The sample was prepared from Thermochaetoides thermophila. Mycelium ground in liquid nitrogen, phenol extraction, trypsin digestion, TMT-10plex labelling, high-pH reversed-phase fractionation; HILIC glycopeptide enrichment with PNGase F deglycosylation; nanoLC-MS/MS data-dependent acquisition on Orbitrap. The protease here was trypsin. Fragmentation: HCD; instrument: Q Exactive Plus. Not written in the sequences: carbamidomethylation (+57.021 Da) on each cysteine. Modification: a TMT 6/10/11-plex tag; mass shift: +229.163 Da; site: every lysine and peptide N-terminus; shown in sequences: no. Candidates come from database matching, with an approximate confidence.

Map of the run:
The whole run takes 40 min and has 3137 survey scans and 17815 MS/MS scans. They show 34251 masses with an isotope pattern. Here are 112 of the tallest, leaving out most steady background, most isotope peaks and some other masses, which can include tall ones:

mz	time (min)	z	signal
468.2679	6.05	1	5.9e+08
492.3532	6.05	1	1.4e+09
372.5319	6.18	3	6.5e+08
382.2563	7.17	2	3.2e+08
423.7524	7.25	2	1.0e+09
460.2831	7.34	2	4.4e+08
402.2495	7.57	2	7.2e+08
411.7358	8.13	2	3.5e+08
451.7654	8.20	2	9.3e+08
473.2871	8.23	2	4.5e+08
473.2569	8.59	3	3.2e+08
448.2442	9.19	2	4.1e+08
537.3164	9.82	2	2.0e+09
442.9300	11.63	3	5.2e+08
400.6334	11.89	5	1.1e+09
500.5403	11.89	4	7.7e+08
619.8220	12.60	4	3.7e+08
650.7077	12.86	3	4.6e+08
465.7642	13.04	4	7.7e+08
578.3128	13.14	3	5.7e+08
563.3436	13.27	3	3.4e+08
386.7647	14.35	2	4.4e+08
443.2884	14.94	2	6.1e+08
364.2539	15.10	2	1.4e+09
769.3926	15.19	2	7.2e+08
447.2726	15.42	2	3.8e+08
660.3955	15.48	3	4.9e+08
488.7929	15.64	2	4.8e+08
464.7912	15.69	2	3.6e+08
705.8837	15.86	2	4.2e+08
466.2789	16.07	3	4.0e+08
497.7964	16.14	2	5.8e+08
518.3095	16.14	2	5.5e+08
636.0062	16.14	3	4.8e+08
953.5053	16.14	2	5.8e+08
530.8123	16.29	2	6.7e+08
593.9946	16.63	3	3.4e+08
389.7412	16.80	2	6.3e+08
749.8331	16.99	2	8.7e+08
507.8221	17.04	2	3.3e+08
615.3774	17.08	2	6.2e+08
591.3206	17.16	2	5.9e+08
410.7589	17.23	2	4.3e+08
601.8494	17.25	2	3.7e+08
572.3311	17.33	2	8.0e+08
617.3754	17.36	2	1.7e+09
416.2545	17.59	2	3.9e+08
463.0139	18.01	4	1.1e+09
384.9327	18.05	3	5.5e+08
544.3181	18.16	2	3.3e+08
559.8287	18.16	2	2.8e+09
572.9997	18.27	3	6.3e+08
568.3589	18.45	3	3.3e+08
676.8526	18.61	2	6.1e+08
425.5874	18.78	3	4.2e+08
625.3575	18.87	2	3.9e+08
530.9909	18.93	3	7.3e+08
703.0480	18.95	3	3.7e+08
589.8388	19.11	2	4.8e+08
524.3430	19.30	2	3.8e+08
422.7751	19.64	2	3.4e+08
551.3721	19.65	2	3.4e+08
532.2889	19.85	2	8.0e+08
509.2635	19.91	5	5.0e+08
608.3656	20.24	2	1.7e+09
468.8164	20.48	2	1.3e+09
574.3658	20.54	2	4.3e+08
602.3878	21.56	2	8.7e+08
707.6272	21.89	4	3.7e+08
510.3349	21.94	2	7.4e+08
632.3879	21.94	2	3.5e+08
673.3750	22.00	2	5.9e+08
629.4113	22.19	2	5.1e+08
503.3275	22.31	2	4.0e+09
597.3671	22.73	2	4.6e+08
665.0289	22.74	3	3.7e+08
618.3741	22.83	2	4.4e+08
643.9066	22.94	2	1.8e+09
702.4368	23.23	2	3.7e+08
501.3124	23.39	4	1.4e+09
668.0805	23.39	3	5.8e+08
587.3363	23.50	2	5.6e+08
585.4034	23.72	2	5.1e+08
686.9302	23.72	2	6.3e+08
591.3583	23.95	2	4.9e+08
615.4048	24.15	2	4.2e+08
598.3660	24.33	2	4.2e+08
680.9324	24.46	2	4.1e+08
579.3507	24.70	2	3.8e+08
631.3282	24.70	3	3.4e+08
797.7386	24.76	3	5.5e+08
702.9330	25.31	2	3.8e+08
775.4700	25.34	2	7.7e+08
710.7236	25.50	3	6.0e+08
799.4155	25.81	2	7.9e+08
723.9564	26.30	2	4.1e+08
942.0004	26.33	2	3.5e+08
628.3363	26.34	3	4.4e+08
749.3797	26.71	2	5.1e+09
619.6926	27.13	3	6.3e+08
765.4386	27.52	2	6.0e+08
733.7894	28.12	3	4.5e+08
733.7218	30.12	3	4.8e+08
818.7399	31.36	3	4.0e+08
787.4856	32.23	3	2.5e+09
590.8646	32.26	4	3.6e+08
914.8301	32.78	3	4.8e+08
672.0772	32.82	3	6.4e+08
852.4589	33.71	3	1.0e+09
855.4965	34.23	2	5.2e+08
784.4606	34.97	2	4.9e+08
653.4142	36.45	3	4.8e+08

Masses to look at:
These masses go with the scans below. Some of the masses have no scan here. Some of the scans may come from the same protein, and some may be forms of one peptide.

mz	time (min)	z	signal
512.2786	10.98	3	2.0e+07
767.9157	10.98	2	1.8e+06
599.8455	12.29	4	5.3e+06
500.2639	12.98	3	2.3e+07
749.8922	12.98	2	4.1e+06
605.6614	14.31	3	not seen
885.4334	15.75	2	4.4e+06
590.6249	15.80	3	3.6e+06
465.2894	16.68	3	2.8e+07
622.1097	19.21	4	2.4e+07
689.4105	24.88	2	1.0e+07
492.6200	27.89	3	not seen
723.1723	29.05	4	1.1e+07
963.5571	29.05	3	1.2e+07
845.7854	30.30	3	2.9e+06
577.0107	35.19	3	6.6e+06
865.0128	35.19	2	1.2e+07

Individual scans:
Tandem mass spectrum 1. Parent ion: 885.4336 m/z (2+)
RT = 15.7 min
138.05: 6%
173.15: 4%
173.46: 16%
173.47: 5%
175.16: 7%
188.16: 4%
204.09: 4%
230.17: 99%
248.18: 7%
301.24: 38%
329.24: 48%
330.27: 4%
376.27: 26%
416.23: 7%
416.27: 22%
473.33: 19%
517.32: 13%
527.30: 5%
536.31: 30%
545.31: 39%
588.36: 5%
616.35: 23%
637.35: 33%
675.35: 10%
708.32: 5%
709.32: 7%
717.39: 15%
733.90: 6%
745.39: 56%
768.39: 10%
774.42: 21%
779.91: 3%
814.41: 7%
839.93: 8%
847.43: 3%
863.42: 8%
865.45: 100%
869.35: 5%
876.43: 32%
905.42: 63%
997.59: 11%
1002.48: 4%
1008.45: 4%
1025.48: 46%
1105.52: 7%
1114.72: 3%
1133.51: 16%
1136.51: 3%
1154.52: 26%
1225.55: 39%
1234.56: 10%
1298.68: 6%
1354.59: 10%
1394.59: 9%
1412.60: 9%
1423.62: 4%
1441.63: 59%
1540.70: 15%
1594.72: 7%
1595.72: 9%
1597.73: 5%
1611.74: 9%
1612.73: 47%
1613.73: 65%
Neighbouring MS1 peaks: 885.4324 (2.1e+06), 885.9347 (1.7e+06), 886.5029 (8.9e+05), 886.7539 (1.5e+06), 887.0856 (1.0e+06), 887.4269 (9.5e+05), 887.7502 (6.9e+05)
Fragment assignments:
* 865.45 = y5
* 230.17 = tag ion
* 905.42 = b6
* 1441.63 = y10
* 745.39 = b5
* 329.24 = b1
* 1025.48 = y6
* 545.31 = b3
* 1225.55 = y8
* 301.24 = a1
* 637.35 = y3
* 876.43 = parent-H2O^2
* 536.31 = y2
* 1154.52 = y7
* 376.27 = y1
* 616.35 = b4
* 416.27 = b2
* 1133.51 = b8
* 717.39 = a5
* 517.32 = a3
* 1354.59 = y9
* 1234.56 = b9
* 768.39 = y4
* 1394.59 = b10
* 1105.52 = a8
* 588.36 = a4
* 527.30 = b3-H2O
* 1008.45 = y6-NH3
* 1002.48 = b7
* 1423.62 = y10-H2O
* 847.43 = y5-H2O
* 1136.51 = y7-H2O
Peptide candidates:
1) VSEAECPMTCK | 0.99
Protein: WSC domain-containing protein (CTHT_0040230, G0S8T1, Chaetomium thermophilum)

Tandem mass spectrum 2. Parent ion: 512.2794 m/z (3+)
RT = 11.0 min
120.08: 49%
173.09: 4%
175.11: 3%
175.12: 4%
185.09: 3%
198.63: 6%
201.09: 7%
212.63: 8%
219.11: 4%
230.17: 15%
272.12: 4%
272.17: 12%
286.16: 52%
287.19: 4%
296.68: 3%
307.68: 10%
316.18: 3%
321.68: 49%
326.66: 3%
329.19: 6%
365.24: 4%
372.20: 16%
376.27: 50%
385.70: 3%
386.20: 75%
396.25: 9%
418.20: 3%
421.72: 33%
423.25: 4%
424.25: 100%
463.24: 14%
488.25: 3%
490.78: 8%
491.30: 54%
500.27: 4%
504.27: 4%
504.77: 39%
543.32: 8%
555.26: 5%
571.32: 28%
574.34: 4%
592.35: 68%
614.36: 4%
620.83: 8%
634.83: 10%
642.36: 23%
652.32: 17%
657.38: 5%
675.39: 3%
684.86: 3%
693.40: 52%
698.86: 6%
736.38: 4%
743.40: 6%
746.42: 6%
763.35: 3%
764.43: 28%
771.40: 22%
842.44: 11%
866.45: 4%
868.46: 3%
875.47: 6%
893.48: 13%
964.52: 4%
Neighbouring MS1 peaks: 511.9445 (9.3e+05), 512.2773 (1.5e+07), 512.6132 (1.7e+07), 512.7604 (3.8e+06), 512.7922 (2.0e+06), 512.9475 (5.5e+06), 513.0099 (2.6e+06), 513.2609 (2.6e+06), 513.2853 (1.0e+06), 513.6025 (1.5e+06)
Fragment assignments:
* 424.25 = b2
* 386.20 = b5^2
* 592.35 = y3
* 491.30 = y2
* 286.16 = b3^2
* 693.40 = y4
* 376.27 = y1
* 120.08 = imm. F
* 321.68 = b4^2
* 421.72 = b6^2
* 764.43 = y5
* 571.32 = b3
* 642.36 = b4
* 771.40 = b5
* 230.17 = tag ion
* 463.24 = b7-H2O^2
* 893.48 = y6
* 842.44 = b6
* 396.25 = a2
* 543.32 = a3
* 212.63 = b2^2
* 201.09 = int(AE)
* 875.47 = y6-H2O
* 746.42 = y5-H2O
* 743.40 = a5
* 173.09 = int(AT)
* 287.19 = b1
* 219.11 = int(FA)
* 574.34 = y3-H2O
* 964.52 = y7
* 272.12 = int(AEA)
* 614.36 = a4
* 675.39 = y4-H2O
* 296.68 = y3^2
Peptide candidates:
1) GHFAEATTDK | 0.99
Protein: UDP-glucose-glycoprotein glucosyltransferase-like protein (CTHT_0048990, G0SB58, Chaetomium thermophilum)

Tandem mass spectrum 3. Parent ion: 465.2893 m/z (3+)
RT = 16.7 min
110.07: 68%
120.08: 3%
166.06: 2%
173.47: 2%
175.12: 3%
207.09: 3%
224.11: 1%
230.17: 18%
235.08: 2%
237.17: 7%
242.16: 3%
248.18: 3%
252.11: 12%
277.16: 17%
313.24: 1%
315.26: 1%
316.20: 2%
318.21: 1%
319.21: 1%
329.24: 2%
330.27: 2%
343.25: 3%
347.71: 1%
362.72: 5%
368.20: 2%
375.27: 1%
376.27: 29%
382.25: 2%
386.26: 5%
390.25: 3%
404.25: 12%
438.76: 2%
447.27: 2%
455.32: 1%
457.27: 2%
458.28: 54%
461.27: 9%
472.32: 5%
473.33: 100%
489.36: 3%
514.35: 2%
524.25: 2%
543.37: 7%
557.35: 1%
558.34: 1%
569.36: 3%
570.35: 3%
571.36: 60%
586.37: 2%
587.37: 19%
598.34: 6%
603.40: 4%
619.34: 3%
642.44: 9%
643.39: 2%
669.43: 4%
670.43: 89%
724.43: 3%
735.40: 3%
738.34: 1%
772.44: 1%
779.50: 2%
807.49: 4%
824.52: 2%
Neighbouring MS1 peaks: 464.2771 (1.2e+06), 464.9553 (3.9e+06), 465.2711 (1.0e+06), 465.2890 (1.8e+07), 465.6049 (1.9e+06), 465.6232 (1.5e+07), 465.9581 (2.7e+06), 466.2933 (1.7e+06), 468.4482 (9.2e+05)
Fragment assignments:
* 473.33 = y2
* 670.43 = b4
* 110.07 = imm. H
* 571.36 = b3
* 458.28 = b2
* 376.27 = y1
* 587.37 = y3
* 230.17 = tag ion
* 252.11 = int(HN)
* 404.25 = b5^2
* 642.44 = a4
* 461.27 = b6^2
* 237.17 = y2^2
* 543.37 = a3
* 362.72 = y4^2
* 807.49 = b5
* 343.25 = b1
* 570.35 = y3-NH3
* 569.36 = y3-H2O
* 724.43 = y4
* 779.50 = a5
* 315.26 = a1
* 455.32 = y2-H2O
* 224.11 = int(HN-CO)
Peptide candidates:
1) LDIVHNPK | 0.99
Protein: UDP-glucose-glycoprotein glucosyltransferase-like protein (CTHT_0048990, G0SB58, Chaetomium thermophilum)

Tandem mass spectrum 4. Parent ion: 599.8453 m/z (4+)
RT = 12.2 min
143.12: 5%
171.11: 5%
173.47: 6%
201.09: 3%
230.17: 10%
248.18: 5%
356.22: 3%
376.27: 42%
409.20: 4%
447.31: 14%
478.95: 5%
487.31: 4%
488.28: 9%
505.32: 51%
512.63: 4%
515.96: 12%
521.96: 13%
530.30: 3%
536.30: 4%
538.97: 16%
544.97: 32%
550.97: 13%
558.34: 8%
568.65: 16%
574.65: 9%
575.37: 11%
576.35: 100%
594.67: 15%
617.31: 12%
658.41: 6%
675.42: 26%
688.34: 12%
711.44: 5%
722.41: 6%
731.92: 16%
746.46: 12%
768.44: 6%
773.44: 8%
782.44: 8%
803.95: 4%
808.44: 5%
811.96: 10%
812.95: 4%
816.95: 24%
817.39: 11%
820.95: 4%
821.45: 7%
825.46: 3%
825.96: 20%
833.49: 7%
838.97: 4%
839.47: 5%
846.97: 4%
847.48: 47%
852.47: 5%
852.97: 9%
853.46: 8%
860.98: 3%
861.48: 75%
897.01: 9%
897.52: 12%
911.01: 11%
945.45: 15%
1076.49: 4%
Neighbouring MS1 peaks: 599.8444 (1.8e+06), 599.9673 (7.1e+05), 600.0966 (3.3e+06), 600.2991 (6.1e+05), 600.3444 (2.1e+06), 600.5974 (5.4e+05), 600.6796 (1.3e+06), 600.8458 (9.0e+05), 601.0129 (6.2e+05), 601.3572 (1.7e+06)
Fragment assignments:
* 576.35 = y3
* 861.48 = b14^2
* 505.32 = y2
* 376.27 = y1
* 675.42 = y4
* 816.95 = b13-H2O^2
* 825.96 = b13^2
* 731.92 = b11^2
* 550.97 = b13^3
* 521.96 = b12^3
* 746.46 = y5
* 911.01 = b15^2
* 230.17 = tag ion
* 488.28 = b11^3
* 852.97 = b14-NH3^2
* 574.65 = b14^3
* 782.44 = b12^2
* 558.34 = y3-H2O
* 773.44 = b12-H2O^2
* 833.49 = y6
* 143.12 = int(AV-CO)
* 852.47 = b14-H2O^2
* 711.44 = b4
* 171.11 = int(AV)
* 487.31 = y2-H2O
* 356.22 = b4^2
* 201.09 = int(AE)
Peptide candidates:
1) RIPDRPPATTQTSAVAEK | 0.90
Protein: Spo7-like protein (CTHT_0038020, G0S894, Chaetomium thermophilum)

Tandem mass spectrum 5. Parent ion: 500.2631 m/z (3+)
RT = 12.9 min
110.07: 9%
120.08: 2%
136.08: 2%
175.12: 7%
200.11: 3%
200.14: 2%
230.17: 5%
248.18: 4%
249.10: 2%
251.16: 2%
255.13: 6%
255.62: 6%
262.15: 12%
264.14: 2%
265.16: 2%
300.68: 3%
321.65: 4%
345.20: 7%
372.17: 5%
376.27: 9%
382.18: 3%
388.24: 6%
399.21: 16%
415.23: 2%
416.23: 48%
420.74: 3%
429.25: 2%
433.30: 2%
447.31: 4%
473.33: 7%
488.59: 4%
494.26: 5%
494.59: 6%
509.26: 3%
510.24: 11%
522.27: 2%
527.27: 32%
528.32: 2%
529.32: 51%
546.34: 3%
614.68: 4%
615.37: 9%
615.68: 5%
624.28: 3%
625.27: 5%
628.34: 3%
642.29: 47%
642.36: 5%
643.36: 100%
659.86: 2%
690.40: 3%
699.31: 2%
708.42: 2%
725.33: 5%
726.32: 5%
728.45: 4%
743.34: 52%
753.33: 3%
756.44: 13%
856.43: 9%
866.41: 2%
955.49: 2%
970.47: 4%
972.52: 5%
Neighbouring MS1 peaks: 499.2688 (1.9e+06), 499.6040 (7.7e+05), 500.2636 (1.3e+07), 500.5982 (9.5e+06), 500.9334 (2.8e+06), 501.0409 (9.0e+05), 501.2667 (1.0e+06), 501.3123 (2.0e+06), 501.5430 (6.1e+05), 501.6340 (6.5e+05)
Fragment assignments:
* 643.36 = b4
* 743.34 = y6
* 529.32 = b3
* 416.23 = b2
* 642.29 = y5
* 527.27 = y4
* 399.21 = y3
* 756.44 = b5
* 262.15 = y2
* 510.24 = y4-NH3
* 615.37 = a4
* 856.43 = y7
* 110.07 = imm. H
* 175.12 = y1
* 345.20 = b1
* 494.59 = parent-NH3^3
* 388.24 = a2
* 255.62 = y4-NH3^2
* 255.13 = y4-H2O^2
* 725.33 = y6-H2O
* 372.17 = y6^2
* 625.27 = y5-NH3
* 972.52 = b7
* 494.26 = parent-H2O^3
* 726.32 = y6-NH3
* 230.17 = tag ion
* 728.45 = a5
* 970.47 = y8
* 321.65 = y5^2
* 200.11 = y3^2
* 509.26 = y4-H2O
* 382.18 = y3-NH3
* 624.28 = y5-H2O
* 264.14 = y4^2
* 955.49 = b7-NH3
Peptide candidates:
1) DALNLTN[Deamidated]QHSR | 0.99
Protein: Putative 60S ribosomal protein (CTHT_0070250, G0SHJ6, Chaetomium thermophilum)

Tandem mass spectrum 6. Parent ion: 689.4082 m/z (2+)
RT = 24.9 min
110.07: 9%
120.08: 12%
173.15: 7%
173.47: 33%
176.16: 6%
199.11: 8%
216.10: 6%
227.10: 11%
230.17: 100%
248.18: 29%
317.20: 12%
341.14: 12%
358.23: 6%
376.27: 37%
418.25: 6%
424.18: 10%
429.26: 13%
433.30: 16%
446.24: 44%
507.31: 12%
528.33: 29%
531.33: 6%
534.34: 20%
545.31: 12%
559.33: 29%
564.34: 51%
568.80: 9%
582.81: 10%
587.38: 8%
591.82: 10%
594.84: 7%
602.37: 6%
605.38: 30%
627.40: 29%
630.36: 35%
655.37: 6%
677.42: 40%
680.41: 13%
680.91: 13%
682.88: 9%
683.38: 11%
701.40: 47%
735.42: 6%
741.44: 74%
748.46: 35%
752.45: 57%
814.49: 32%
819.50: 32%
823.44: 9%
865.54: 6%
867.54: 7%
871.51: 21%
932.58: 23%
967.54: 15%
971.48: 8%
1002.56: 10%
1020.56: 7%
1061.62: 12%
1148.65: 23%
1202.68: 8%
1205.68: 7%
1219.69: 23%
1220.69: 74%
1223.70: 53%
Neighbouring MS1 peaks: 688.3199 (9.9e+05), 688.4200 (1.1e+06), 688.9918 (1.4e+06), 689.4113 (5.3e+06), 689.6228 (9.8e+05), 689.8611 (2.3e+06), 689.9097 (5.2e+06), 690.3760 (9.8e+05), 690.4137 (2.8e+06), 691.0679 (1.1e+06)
Fragment assignments:
* 230.17 = tag ion
* 564.34 = y3
* 701.40 = b5
* 446.24 = b2
* 677.42 = y4
* 376.27 = y1
* 748.46 = y5
* 630.36 = b4
* 819.50 = y6
* 814.49 = b6
* 559.33 = b3
* 932.58 = y7
* 871.51 = b7
* 680.91 = parent-H2O^2 13C
* 680.41 = parent-H2O^2
* 507.31 = y2
* 1061.62 = y8
* 317.20 = b1
* 418.25 = a2
* 531.33 = a3
* 602.37 = a4
Peptide candidates:
1) SELAALGMK | 0.99
Protein: UDP-glucose-glycoprotein glucosyltransferase-like protein (CTHT_0048990, G0SB58, Chaetomium thermophilum)

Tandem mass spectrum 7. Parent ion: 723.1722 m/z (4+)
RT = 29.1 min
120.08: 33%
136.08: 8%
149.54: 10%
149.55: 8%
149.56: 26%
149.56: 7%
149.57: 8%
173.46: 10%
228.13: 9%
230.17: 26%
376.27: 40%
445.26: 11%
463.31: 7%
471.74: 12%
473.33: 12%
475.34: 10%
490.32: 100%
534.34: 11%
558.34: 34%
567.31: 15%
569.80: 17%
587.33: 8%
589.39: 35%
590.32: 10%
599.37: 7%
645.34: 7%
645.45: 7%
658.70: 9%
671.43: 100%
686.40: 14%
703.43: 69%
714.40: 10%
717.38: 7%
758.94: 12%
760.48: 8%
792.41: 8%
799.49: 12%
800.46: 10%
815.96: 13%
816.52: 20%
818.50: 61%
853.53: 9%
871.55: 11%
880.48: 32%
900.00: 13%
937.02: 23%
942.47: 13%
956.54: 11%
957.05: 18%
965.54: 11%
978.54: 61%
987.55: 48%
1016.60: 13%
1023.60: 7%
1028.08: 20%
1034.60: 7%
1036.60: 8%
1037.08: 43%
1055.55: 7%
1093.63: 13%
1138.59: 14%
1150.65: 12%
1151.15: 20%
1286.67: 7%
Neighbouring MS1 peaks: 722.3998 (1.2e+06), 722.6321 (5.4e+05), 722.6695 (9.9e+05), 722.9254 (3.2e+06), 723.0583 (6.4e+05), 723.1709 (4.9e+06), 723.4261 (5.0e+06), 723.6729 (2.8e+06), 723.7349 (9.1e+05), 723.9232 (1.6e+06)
Fragment assignments:
* 671.43 = b4
* 490.32 = y2
* 703.43 = y4
* 818.50 = b5
* 978.54 = b13-H2O^2
* 987.55 = b13^2
* 1037.08 = b14^2
* 376.27 = y1
* 589.39 = y3
* 558.34 = b3
* 120.08 = imm. F
* 880.48 = b11^2
* 230.17 = tag ion
* 937.02 = b12^2
* 1151.15 = b16^2 13C
* 1028.08 = b14-H2O^2
* 686.40 = y4-NH3
* 815.96 = b10^2
* 942.47 = int(PEDKNE)
* 1093.63 = b15^2
* 758.94 = b9^2
* 799.49 = y5-NH3
* 1150.65 = b16^2
* 445.26 = b2
* 228.13 = int(LN)
Peptide candidates:
1) NTLIFPEDKNELTVLNVNK via the M+1 peak | 0.99
Protein: UDP-glucose-glycoprotein glucosyltransferase-like protein (CTHT_0048990, G0SB58, Chaetomium thermophilum)

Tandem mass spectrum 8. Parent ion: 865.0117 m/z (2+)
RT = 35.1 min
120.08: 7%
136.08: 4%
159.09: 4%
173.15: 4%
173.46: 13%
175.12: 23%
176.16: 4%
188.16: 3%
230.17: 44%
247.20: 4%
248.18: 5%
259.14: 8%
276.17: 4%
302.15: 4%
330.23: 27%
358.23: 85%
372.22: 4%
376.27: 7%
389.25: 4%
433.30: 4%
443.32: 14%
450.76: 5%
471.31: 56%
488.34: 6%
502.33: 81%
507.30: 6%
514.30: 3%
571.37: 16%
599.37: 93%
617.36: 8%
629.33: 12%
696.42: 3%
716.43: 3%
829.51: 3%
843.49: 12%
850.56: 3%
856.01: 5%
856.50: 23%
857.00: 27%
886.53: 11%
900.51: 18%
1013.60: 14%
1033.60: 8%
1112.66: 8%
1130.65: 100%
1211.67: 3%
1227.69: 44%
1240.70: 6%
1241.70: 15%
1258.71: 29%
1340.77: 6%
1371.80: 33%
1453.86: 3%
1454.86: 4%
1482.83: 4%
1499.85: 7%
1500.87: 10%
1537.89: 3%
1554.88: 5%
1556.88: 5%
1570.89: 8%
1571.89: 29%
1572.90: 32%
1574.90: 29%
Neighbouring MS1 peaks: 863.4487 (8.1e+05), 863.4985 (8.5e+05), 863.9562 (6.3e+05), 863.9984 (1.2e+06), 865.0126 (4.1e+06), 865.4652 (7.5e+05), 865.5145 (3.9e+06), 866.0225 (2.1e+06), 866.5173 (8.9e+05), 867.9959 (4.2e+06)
Fragment assignments:
* 1130.65 = y10
* 599.37 = b3
* 358.23 = b1
* 502.33 = y4
* 471.31 = b2
* 1227.69 = b9
* 230.17 = tag ion
* 1371.80 = y12
* 1258.71 = y11
* 330.23 = a1
* 857.00 = parent-NH3^2 13C
* 175.12 = y1
* 856.50 = parent-NH3^2
* 900.51 = b6
* 571.37 = a3
* 1241.70 = y11-NH3
* 443.32 = a2
* 1013.60 = b7
* 629.33 = int(PFGLVD)
* 843.49 = b5
* 886.53 = y8
* 1033.60 = y9
* 1112.66 = b8
* 259.14 = y2-NH3
* 617.36 = y5
* 120.08 = imm. F
* 1340.77 = b10
* 1240.70 = y11-H2O
* 856.01 = parent-H2O^2
* 276.17 = y2
* 1454.86 = b11 13C
* 389.25 = y3
* 302.15 = int(PFG)
* 372.22 = y3-NH3
* 829.51 = y7
* 1537.89 = b12-NH3
* 514.30 = int(PFGLV)
* 696.42 = b4
* 716.43 = y6
* 1453.86 = b11
Peptide candidates:
1) QIQPFGLVDLLTR | 0.99
Protein: UDP-glucose-glycoprotein glucosyltransferase-like protein (CTHT_0048990, G0SB58, Chaetomium thermophilum)

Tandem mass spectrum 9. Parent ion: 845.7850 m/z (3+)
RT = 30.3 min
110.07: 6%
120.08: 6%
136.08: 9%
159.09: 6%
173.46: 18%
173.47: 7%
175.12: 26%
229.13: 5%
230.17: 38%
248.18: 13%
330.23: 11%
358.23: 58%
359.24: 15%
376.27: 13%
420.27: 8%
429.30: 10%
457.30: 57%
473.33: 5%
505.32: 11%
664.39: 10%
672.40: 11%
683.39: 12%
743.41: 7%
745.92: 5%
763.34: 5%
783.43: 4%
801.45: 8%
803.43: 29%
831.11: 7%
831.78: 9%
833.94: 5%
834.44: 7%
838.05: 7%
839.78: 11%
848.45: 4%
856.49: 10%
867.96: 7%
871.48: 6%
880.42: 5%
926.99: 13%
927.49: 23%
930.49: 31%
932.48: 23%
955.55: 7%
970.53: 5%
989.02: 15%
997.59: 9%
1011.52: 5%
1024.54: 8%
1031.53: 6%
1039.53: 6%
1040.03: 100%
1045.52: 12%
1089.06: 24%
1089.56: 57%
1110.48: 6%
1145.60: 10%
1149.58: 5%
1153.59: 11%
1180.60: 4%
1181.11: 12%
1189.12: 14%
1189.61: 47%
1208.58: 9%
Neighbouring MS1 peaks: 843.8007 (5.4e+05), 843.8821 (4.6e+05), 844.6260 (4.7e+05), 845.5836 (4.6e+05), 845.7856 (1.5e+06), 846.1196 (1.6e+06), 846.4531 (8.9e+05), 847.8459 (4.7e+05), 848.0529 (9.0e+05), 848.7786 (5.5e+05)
Fragment assignments:
* 1040.03 = y15^2
* 358.23 = b1
* 457.30 = b2
* 1089.56 = y16^2
* 230.17 = tag ion
* 930.49 = y8
* 803.43 = b9^2
* 175.12 = y1
* 1089.06 = b14^2
* 927.49 = y13^2 13C
* 932.48 = b11^2
* 359.24 = y3
* 989.02 = b12^2
* 926.99 = y13^2
* 683.39 = b4
* 1181.11 = b16^2
* 1045.52 = y9
* 672.40 = y6
* 330.23 = a1
* 839.78 = parent-H2O^3
* 664.39 = b7^2
* 1145.60 = b15^2
* 429.30 = a2
* 136.08 = imm. Y
* 1208.58 = y10
* 1024.54 = b13^2
* 801.45 = y7
* 867.96 = b10^2
* 834.44 = y12^2 13C
* 159.09 = imm. W
* 871.48 = int(PEWTK)
* 1031.53 = y15-NH3^2
* 745.92 = b8^2
* 833.94 = y12^2
* 970.53 = b6
* 229.13 = y2-NH3
* 783.43 = y11^2
Peptide candidates:
1) QVPEWTKYDEEIAELAR | 0.99
Protein: UDP-glucose-glycoprotein glucosyltransferase-like protein (CTHT_0048990, G0SB58, Chaetomium thermophilum)

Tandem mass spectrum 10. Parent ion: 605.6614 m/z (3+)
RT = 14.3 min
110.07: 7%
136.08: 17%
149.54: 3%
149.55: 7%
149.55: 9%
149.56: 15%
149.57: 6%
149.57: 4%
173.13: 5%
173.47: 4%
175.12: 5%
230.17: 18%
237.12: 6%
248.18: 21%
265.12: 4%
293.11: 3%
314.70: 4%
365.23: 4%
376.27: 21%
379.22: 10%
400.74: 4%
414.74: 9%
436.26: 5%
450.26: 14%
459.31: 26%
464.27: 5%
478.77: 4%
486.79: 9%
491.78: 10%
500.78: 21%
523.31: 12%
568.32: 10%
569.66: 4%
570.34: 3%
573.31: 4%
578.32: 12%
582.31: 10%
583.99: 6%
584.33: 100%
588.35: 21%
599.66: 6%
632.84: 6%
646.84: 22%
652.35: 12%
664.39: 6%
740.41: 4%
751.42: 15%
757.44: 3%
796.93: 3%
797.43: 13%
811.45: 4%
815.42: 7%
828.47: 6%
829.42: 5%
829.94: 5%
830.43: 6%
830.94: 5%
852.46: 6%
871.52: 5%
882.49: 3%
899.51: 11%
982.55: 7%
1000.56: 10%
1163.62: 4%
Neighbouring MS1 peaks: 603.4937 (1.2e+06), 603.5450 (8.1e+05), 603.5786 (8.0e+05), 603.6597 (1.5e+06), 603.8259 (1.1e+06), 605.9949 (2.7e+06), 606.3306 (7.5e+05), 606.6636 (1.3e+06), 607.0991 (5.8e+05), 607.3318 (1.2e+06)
Fragment assignments:
* 584.33 = parent-CH4SO^3
* 459.31 = y2-CH4SO
* 646.84 = b9^2
* 376.27 = y1
* 500.78 = b7^2
* 588.35 = y3-CH4SO
* 230.17 = tag ion
* 136.08 = imm. Y
* 751.42 = y4-CH4SO
* 450.26 = b6^2
* 652.35 = y3
* 523.31 = y2
* 899.51 = b6
* 582.31 = b8^2
* 1000.56 = b7
* 491.78 = b7-H2O^2
* 379.22 = b4^2
* 414.74 = b5^2
* 815.42 = y4
* 982.55 = b7-H2O
* 828.47 = b5
* 599.66 = parent-H2O^3
* 852.46 = y5-CH4SO
* 871.52 = a6
* 740.41 = b4-NH3
* 314.70 = b3^2
* 811.45 = b5-NH3
* 573.31 = b8-H2O^2
* 1163.62 = b8
* 882.49 = b6-NH3
* 757.44 = b4
Peptide candidates:
1) RLEEAATYEM[Oxidation]K | 0.99
Protein: Protein kinase domain-containing protein (CTHT_0036940, G0S7N3, Chaetomium thermophilum)

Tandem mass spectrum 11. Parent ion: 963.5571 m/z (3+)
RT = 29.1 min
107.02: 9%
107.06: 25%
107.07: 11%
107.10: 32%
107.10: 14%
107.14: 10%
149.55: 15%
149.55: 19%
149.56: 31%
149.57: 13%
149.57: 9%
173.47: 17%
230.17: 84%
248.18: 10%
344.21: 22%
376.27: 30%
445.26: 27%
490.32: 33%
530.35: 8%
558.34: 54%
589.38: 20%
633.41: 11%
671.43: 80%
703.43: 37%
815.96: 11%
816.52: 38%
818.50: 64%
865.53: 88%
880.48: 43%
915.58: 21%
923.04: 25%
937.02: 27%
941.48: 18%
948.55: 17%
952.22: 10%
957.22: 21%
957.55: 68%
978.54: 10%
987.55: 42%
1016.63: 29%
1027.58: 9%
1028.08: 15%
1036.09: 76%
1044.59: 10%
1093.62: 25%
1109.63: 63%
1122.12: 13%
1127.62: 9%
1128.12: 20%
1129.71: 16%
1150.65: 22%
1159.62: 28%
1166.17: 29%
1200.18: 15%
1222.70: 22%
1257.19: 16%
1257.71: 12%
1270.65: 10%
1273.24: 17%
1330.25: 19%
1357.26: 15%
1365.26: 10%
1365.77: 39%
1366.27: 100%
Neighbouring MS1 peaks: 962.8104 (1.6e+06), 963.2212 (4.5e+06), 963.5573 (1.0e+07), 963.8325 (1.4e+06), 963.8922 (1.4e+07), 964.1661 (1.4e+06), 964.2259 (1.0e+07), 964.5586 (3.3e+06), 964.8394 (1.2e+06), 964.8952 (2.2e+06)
Fragment assignments:
* 865.53 = y11^2
* 230.17 = tag ion
* 671.43 = b4
* 1036.09 = y14^2
* 957.55 = parent-H2O^3
* 818.50 = b5
* 1109.63 = y15^2
* 558.34 = b3
* 880.48 = b11^2
* 987.55 = b13^2
* 816.52 = y5
* 703.43 = y4
* 490.32 = y2
* 376.27 = y1
* 1016.63 = y7
* 1166.17 = y16^2
* 1159.62 = b8
* 937.02 = b12^2
* 445.26 = b2
* 1093.62 = b15^2
* 923.04 = y12^2
* 1150.65 = b16^2
* 344.21 = b1
* 1222.70 = y17^2
* 915.58 = y6
* 589.38 = y3
* 1273.24 = y18^2
* 1129.71 = y8
* 1257.19 = b18^2
* 1200.18 = b17^2
* 1028.08 = b14-H2O^2
* 815.96 = b10^2
* 978.54 = b13-H2O^2
* 1044.59 = b7
* 530.35 = a3
Peptide candidates:
1) NTLIFPEDKNELTVLNVNK | 0.99
Protein: UDP-glucose-glycoprotein glucosyltransferase-like protein (CTHT_0048990, G0SB58, Chaetomium thermophilum)

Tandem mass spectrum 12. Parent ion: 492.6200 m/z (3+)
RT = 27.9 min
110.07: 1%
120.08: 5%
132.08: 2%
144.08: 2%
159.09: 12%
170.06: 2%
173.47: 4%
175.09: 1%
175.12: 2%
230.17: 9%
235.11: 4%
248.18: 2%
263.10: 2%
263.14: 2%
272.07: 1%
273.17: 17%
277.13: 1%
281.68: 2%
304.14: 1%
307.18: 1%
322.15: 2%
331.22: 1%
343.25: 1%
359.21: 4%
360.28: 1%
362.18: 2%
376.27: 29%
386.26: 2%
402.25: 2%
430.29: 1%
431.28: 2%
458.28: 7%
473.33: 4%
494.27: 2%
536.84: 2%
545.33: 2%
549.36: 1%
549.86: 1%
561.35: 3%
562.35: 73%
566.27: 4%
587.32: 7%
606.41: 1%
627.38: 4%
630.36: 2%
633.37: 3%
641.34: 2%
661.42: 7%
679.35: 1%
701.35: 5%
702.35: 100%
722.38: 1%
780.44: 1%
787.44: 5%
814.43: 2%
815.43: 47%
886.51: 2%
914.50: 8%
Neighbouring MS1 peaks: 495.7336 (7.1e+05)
Fragment assignments:
* 702.35 = b4
* 562.35 = y2
* 815.43 = b5
* 376.27 = y1
* 273.17 = y2-NH3^2
* 159.09 = imm. W
* 230.17 = tag ion
* 914.50 = b6
* 587.32 = b3
* 661.42 = y3
* 458.28 = b2
* 787.44 = a5
* 359.21 = b1
* 281.68 = y2^2
* 545.33 = y2-NH3
* 886.51 = a6
* 331.22 = y3^2
* 430.29 = a2
Peptide candidates:
1) EVEDLVWK | 0.99
Protein: Protein kinase domain-containing protein (CTHT_0036940, G0S7N3, Chaetomium thermophilum)

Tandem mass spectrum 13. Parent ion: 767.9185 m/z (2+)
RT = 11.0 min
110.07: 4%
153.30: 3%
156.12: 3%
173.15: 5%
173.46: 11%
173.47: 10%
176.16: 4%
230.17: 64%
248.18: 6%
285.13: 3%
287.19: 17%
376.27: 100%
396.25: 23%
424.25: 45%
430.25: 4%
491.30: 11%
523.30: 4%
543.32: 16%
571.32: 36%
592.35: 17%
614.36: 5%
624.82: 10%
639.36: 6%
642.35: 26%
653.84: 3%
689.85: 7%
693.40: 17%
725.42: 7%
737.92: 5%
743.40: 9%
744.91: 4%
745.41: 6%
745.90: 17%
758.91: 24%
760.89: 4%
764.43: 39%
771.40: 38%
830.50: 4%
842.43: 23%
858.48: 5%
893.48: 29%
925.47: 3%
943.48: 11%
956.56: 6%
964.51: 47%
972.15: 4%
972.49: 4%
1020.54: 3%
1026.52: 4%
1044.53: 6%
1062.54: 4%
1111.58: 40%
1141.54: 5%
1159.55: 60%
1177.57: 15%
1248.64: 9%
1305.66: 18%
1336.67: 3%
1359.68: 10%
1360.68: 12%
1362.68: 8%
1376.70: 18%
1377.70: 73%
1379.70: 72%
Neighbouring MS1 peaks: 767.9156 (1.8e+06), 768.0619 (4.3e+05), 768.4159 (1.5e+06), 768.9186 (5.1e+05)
Same neutral mass as scan 2, at another charge and at about the same time. Recurring here: scan 2's b6, y1, y2, y3, y4, y5, y6 and y7.
Fragment assignments:
* 376.27 = y1
* 230.17 = tag ion
* 1159.55 = b9
* 964.51 = y7
* 424.25 = b2
* 1111.58 = y8
* 764.43 = y5
* 771.40 = b5
* 571.32 = b3
* 893.48 = y6
* 642.35 = b4
* 758.91 = parent-H2O^2
* 396.25 = a2
* 842.43 = b6
* 693.40 = y4
* 287.19 = b1
* 592.35 = y3
* 543.32 = a3
* 491.30 = y2
* 943.48 = b7
* 624.82 = y9^2
* 1248.64 = y9
* 743.40 = a5
* 1044.53 = b8
* 614.36 = a4
* 1141.54 = b9-H2O
* 110.07 = imm. H
* 1026.52 = b8-H2O
* 925.47 = b7-H2O
* 285.13 = int(HF)
Peptide candidates:
1) GHFAEATTDK | 0.99
Protein: UDP-glucose-glycoprotein glucosyltransferase-like protein (CTHT_0048990, G0SB58, Chaetomium thermophilum)

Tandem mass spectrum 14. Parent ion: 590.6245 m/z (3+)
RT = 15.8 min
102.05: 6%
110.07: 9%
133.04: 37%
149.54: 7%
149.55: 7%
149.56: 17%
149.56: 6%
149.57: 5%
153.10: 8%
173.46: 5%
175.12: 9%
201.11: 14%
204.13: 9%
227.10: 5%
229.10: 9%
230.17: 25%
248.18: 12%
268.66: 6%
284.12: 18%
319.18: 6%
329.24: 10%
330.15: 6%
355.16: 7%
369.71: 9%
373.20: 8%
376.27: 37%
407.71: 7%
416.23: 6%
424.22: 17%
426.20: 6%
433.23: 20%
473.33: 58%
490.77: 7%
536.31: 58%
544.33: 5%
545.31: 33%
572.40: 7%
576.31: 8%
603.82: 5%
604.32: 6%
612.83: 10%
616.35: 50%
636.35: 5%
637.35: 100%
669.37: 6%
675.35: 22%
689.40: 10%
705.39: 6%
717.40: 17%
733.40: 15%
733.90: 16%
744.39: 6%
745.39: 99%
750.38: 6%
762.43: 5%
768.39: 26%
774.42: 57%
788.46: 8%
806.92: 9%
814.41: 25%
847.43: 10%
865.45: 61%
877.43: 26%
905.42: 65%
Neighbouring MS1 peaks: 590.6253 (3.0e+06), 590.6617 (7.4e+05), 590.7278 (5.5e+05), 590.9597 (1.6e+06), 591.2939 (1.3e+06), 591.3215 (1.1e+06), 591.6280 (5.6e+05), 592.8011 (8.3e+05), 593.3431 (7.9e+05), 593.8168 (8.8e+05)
Same neutral mass as scan 1, in a different charge state and at about the same time. Shared peaks include that scan's b4, b5, b6, y1, y2, y3, y4 and y5.
Fragment assignments:
* 637.35 = y3
* 745.39 = b5
* 905.42 = b6
* 865.45 = y5
* 536.31 = y2
* 616.35 = b4
* 133.04 = imm. C(cam)
* 376.27 = y1
* 545.31 = b3
* 768.39 = y4
* 877.43 = a6
* 230.17 = tag ion
* 433.23 = y5^2
* 717.40 = a5
* 424.22 = y5-H2O^2
* 201.11 = int(PM-CO)
* 329.24 = b1
* 847.43 = y5-H2O
* 229.10 = int(PM)
* 102.05 = imm. E
* 319.18 = y3^2
* 330.15 = int(PMT)
* 268.66 = y2^2
* 750.38 = y4-H2O
Peptide candidates:
1) VSEAECPMTCK | 0.99
Protein: WSC domain-containing protein (CTHT_0040230, G0S8T1, Chaetomium thermophilum)

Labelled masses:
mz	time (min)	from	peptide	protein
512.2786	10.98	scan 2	GHFAEATTDK	UDP-glucose-glycoprotein glucosyltransferase-like protein (G0SB58)
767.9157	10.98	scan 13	GHFAEATTDK	UDP-glucose-glycoprotein glucosyltransferase-like protein (G0SB58)
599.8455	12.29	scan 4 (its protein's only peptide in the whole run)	RIPDRPPATTQTSAVAEK	Spo7-like protein (G0S894) (rests on one peptide)
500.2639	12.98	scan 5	DALNLTN[Deamidated]QHSR	Putative 60S ribosomal protein (G0SHJ6)
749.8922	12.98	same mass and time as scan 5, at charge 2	DALNLTN[Deamidated]QHSR	Putative 60S ribosomal protein (G0SHJ6)
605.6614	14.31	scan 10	RLEEAATYEM[Oxidation]K	Protein kinase domain-containing protein (G0S7N3)
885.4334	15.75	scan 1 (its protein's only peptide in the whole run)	VSEAECPMTCK	WSC domain-containing protein (G0S8T1) (rests on one peptide)
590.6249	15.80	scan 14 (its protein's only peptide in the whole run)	VSEAECPMTCK	WSC domain-containing protein (G0S8T1) (rests on one peptide)
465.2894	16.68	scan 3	LDIVHNPK	UDP-glucose-glycoprotein glucosyltransferase-like protein (G0SB58)
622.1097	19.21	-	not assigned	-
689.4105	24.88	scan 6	SELAALGMK	UDP-glucose-glycoprotein glucosyltransferase-like protein (G0SB58)
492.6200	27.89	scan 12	EVEDLVWK	Protein kinase domain-containing protein (G0S7N3)
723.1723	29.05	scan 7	NTLIFPEDKNELTVLNVNK via the M+1 peak	UDP-glucose-glycoprotein glucosyltransferase-like protein (G0SB58)
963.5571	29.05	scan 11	NTLIFPEDKNELTVLNVNK	UDP-glucose-glycoprotein glucosyltransferase-like protein (G0SB58)
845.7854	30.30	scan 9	QVPEWTKYDEEIAELAR	UDP-glucose-glycoprotein glucosyltransferase-like protein (G0SB58)
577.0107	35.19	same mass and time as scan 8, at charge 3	QIQPFGLVDLLTR	UDP-glucose-glycoprotein glucosyltransferase-like protein (G0SB58)
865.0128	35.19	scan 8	QIQPFGLVDLLTR	UDP-glucose-glycoprotein glucosyltransferase-like protein (G0SB58)

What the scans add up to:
- Scans 2, 3, 6, 7, 8, 9, 11 and 13: 6 peptides of UDP-glucose-glycoprotein glucosyltransferase-like protein (CTHT_0048990, G0SB58, Chaetomium thermophilum). These scans cover residues 70-79, 288-296, 364-376, 656-674, 733-740 and 1453-1469 of its 1509 residues.
- Scans 10 and 12: 2 peptides of Protein kinase domain-containing protein (CTHT_0036940, G0S7N3, Chaetomium thermophilum). These scans cover residues 213-223 and 616-623 of its 676 residues.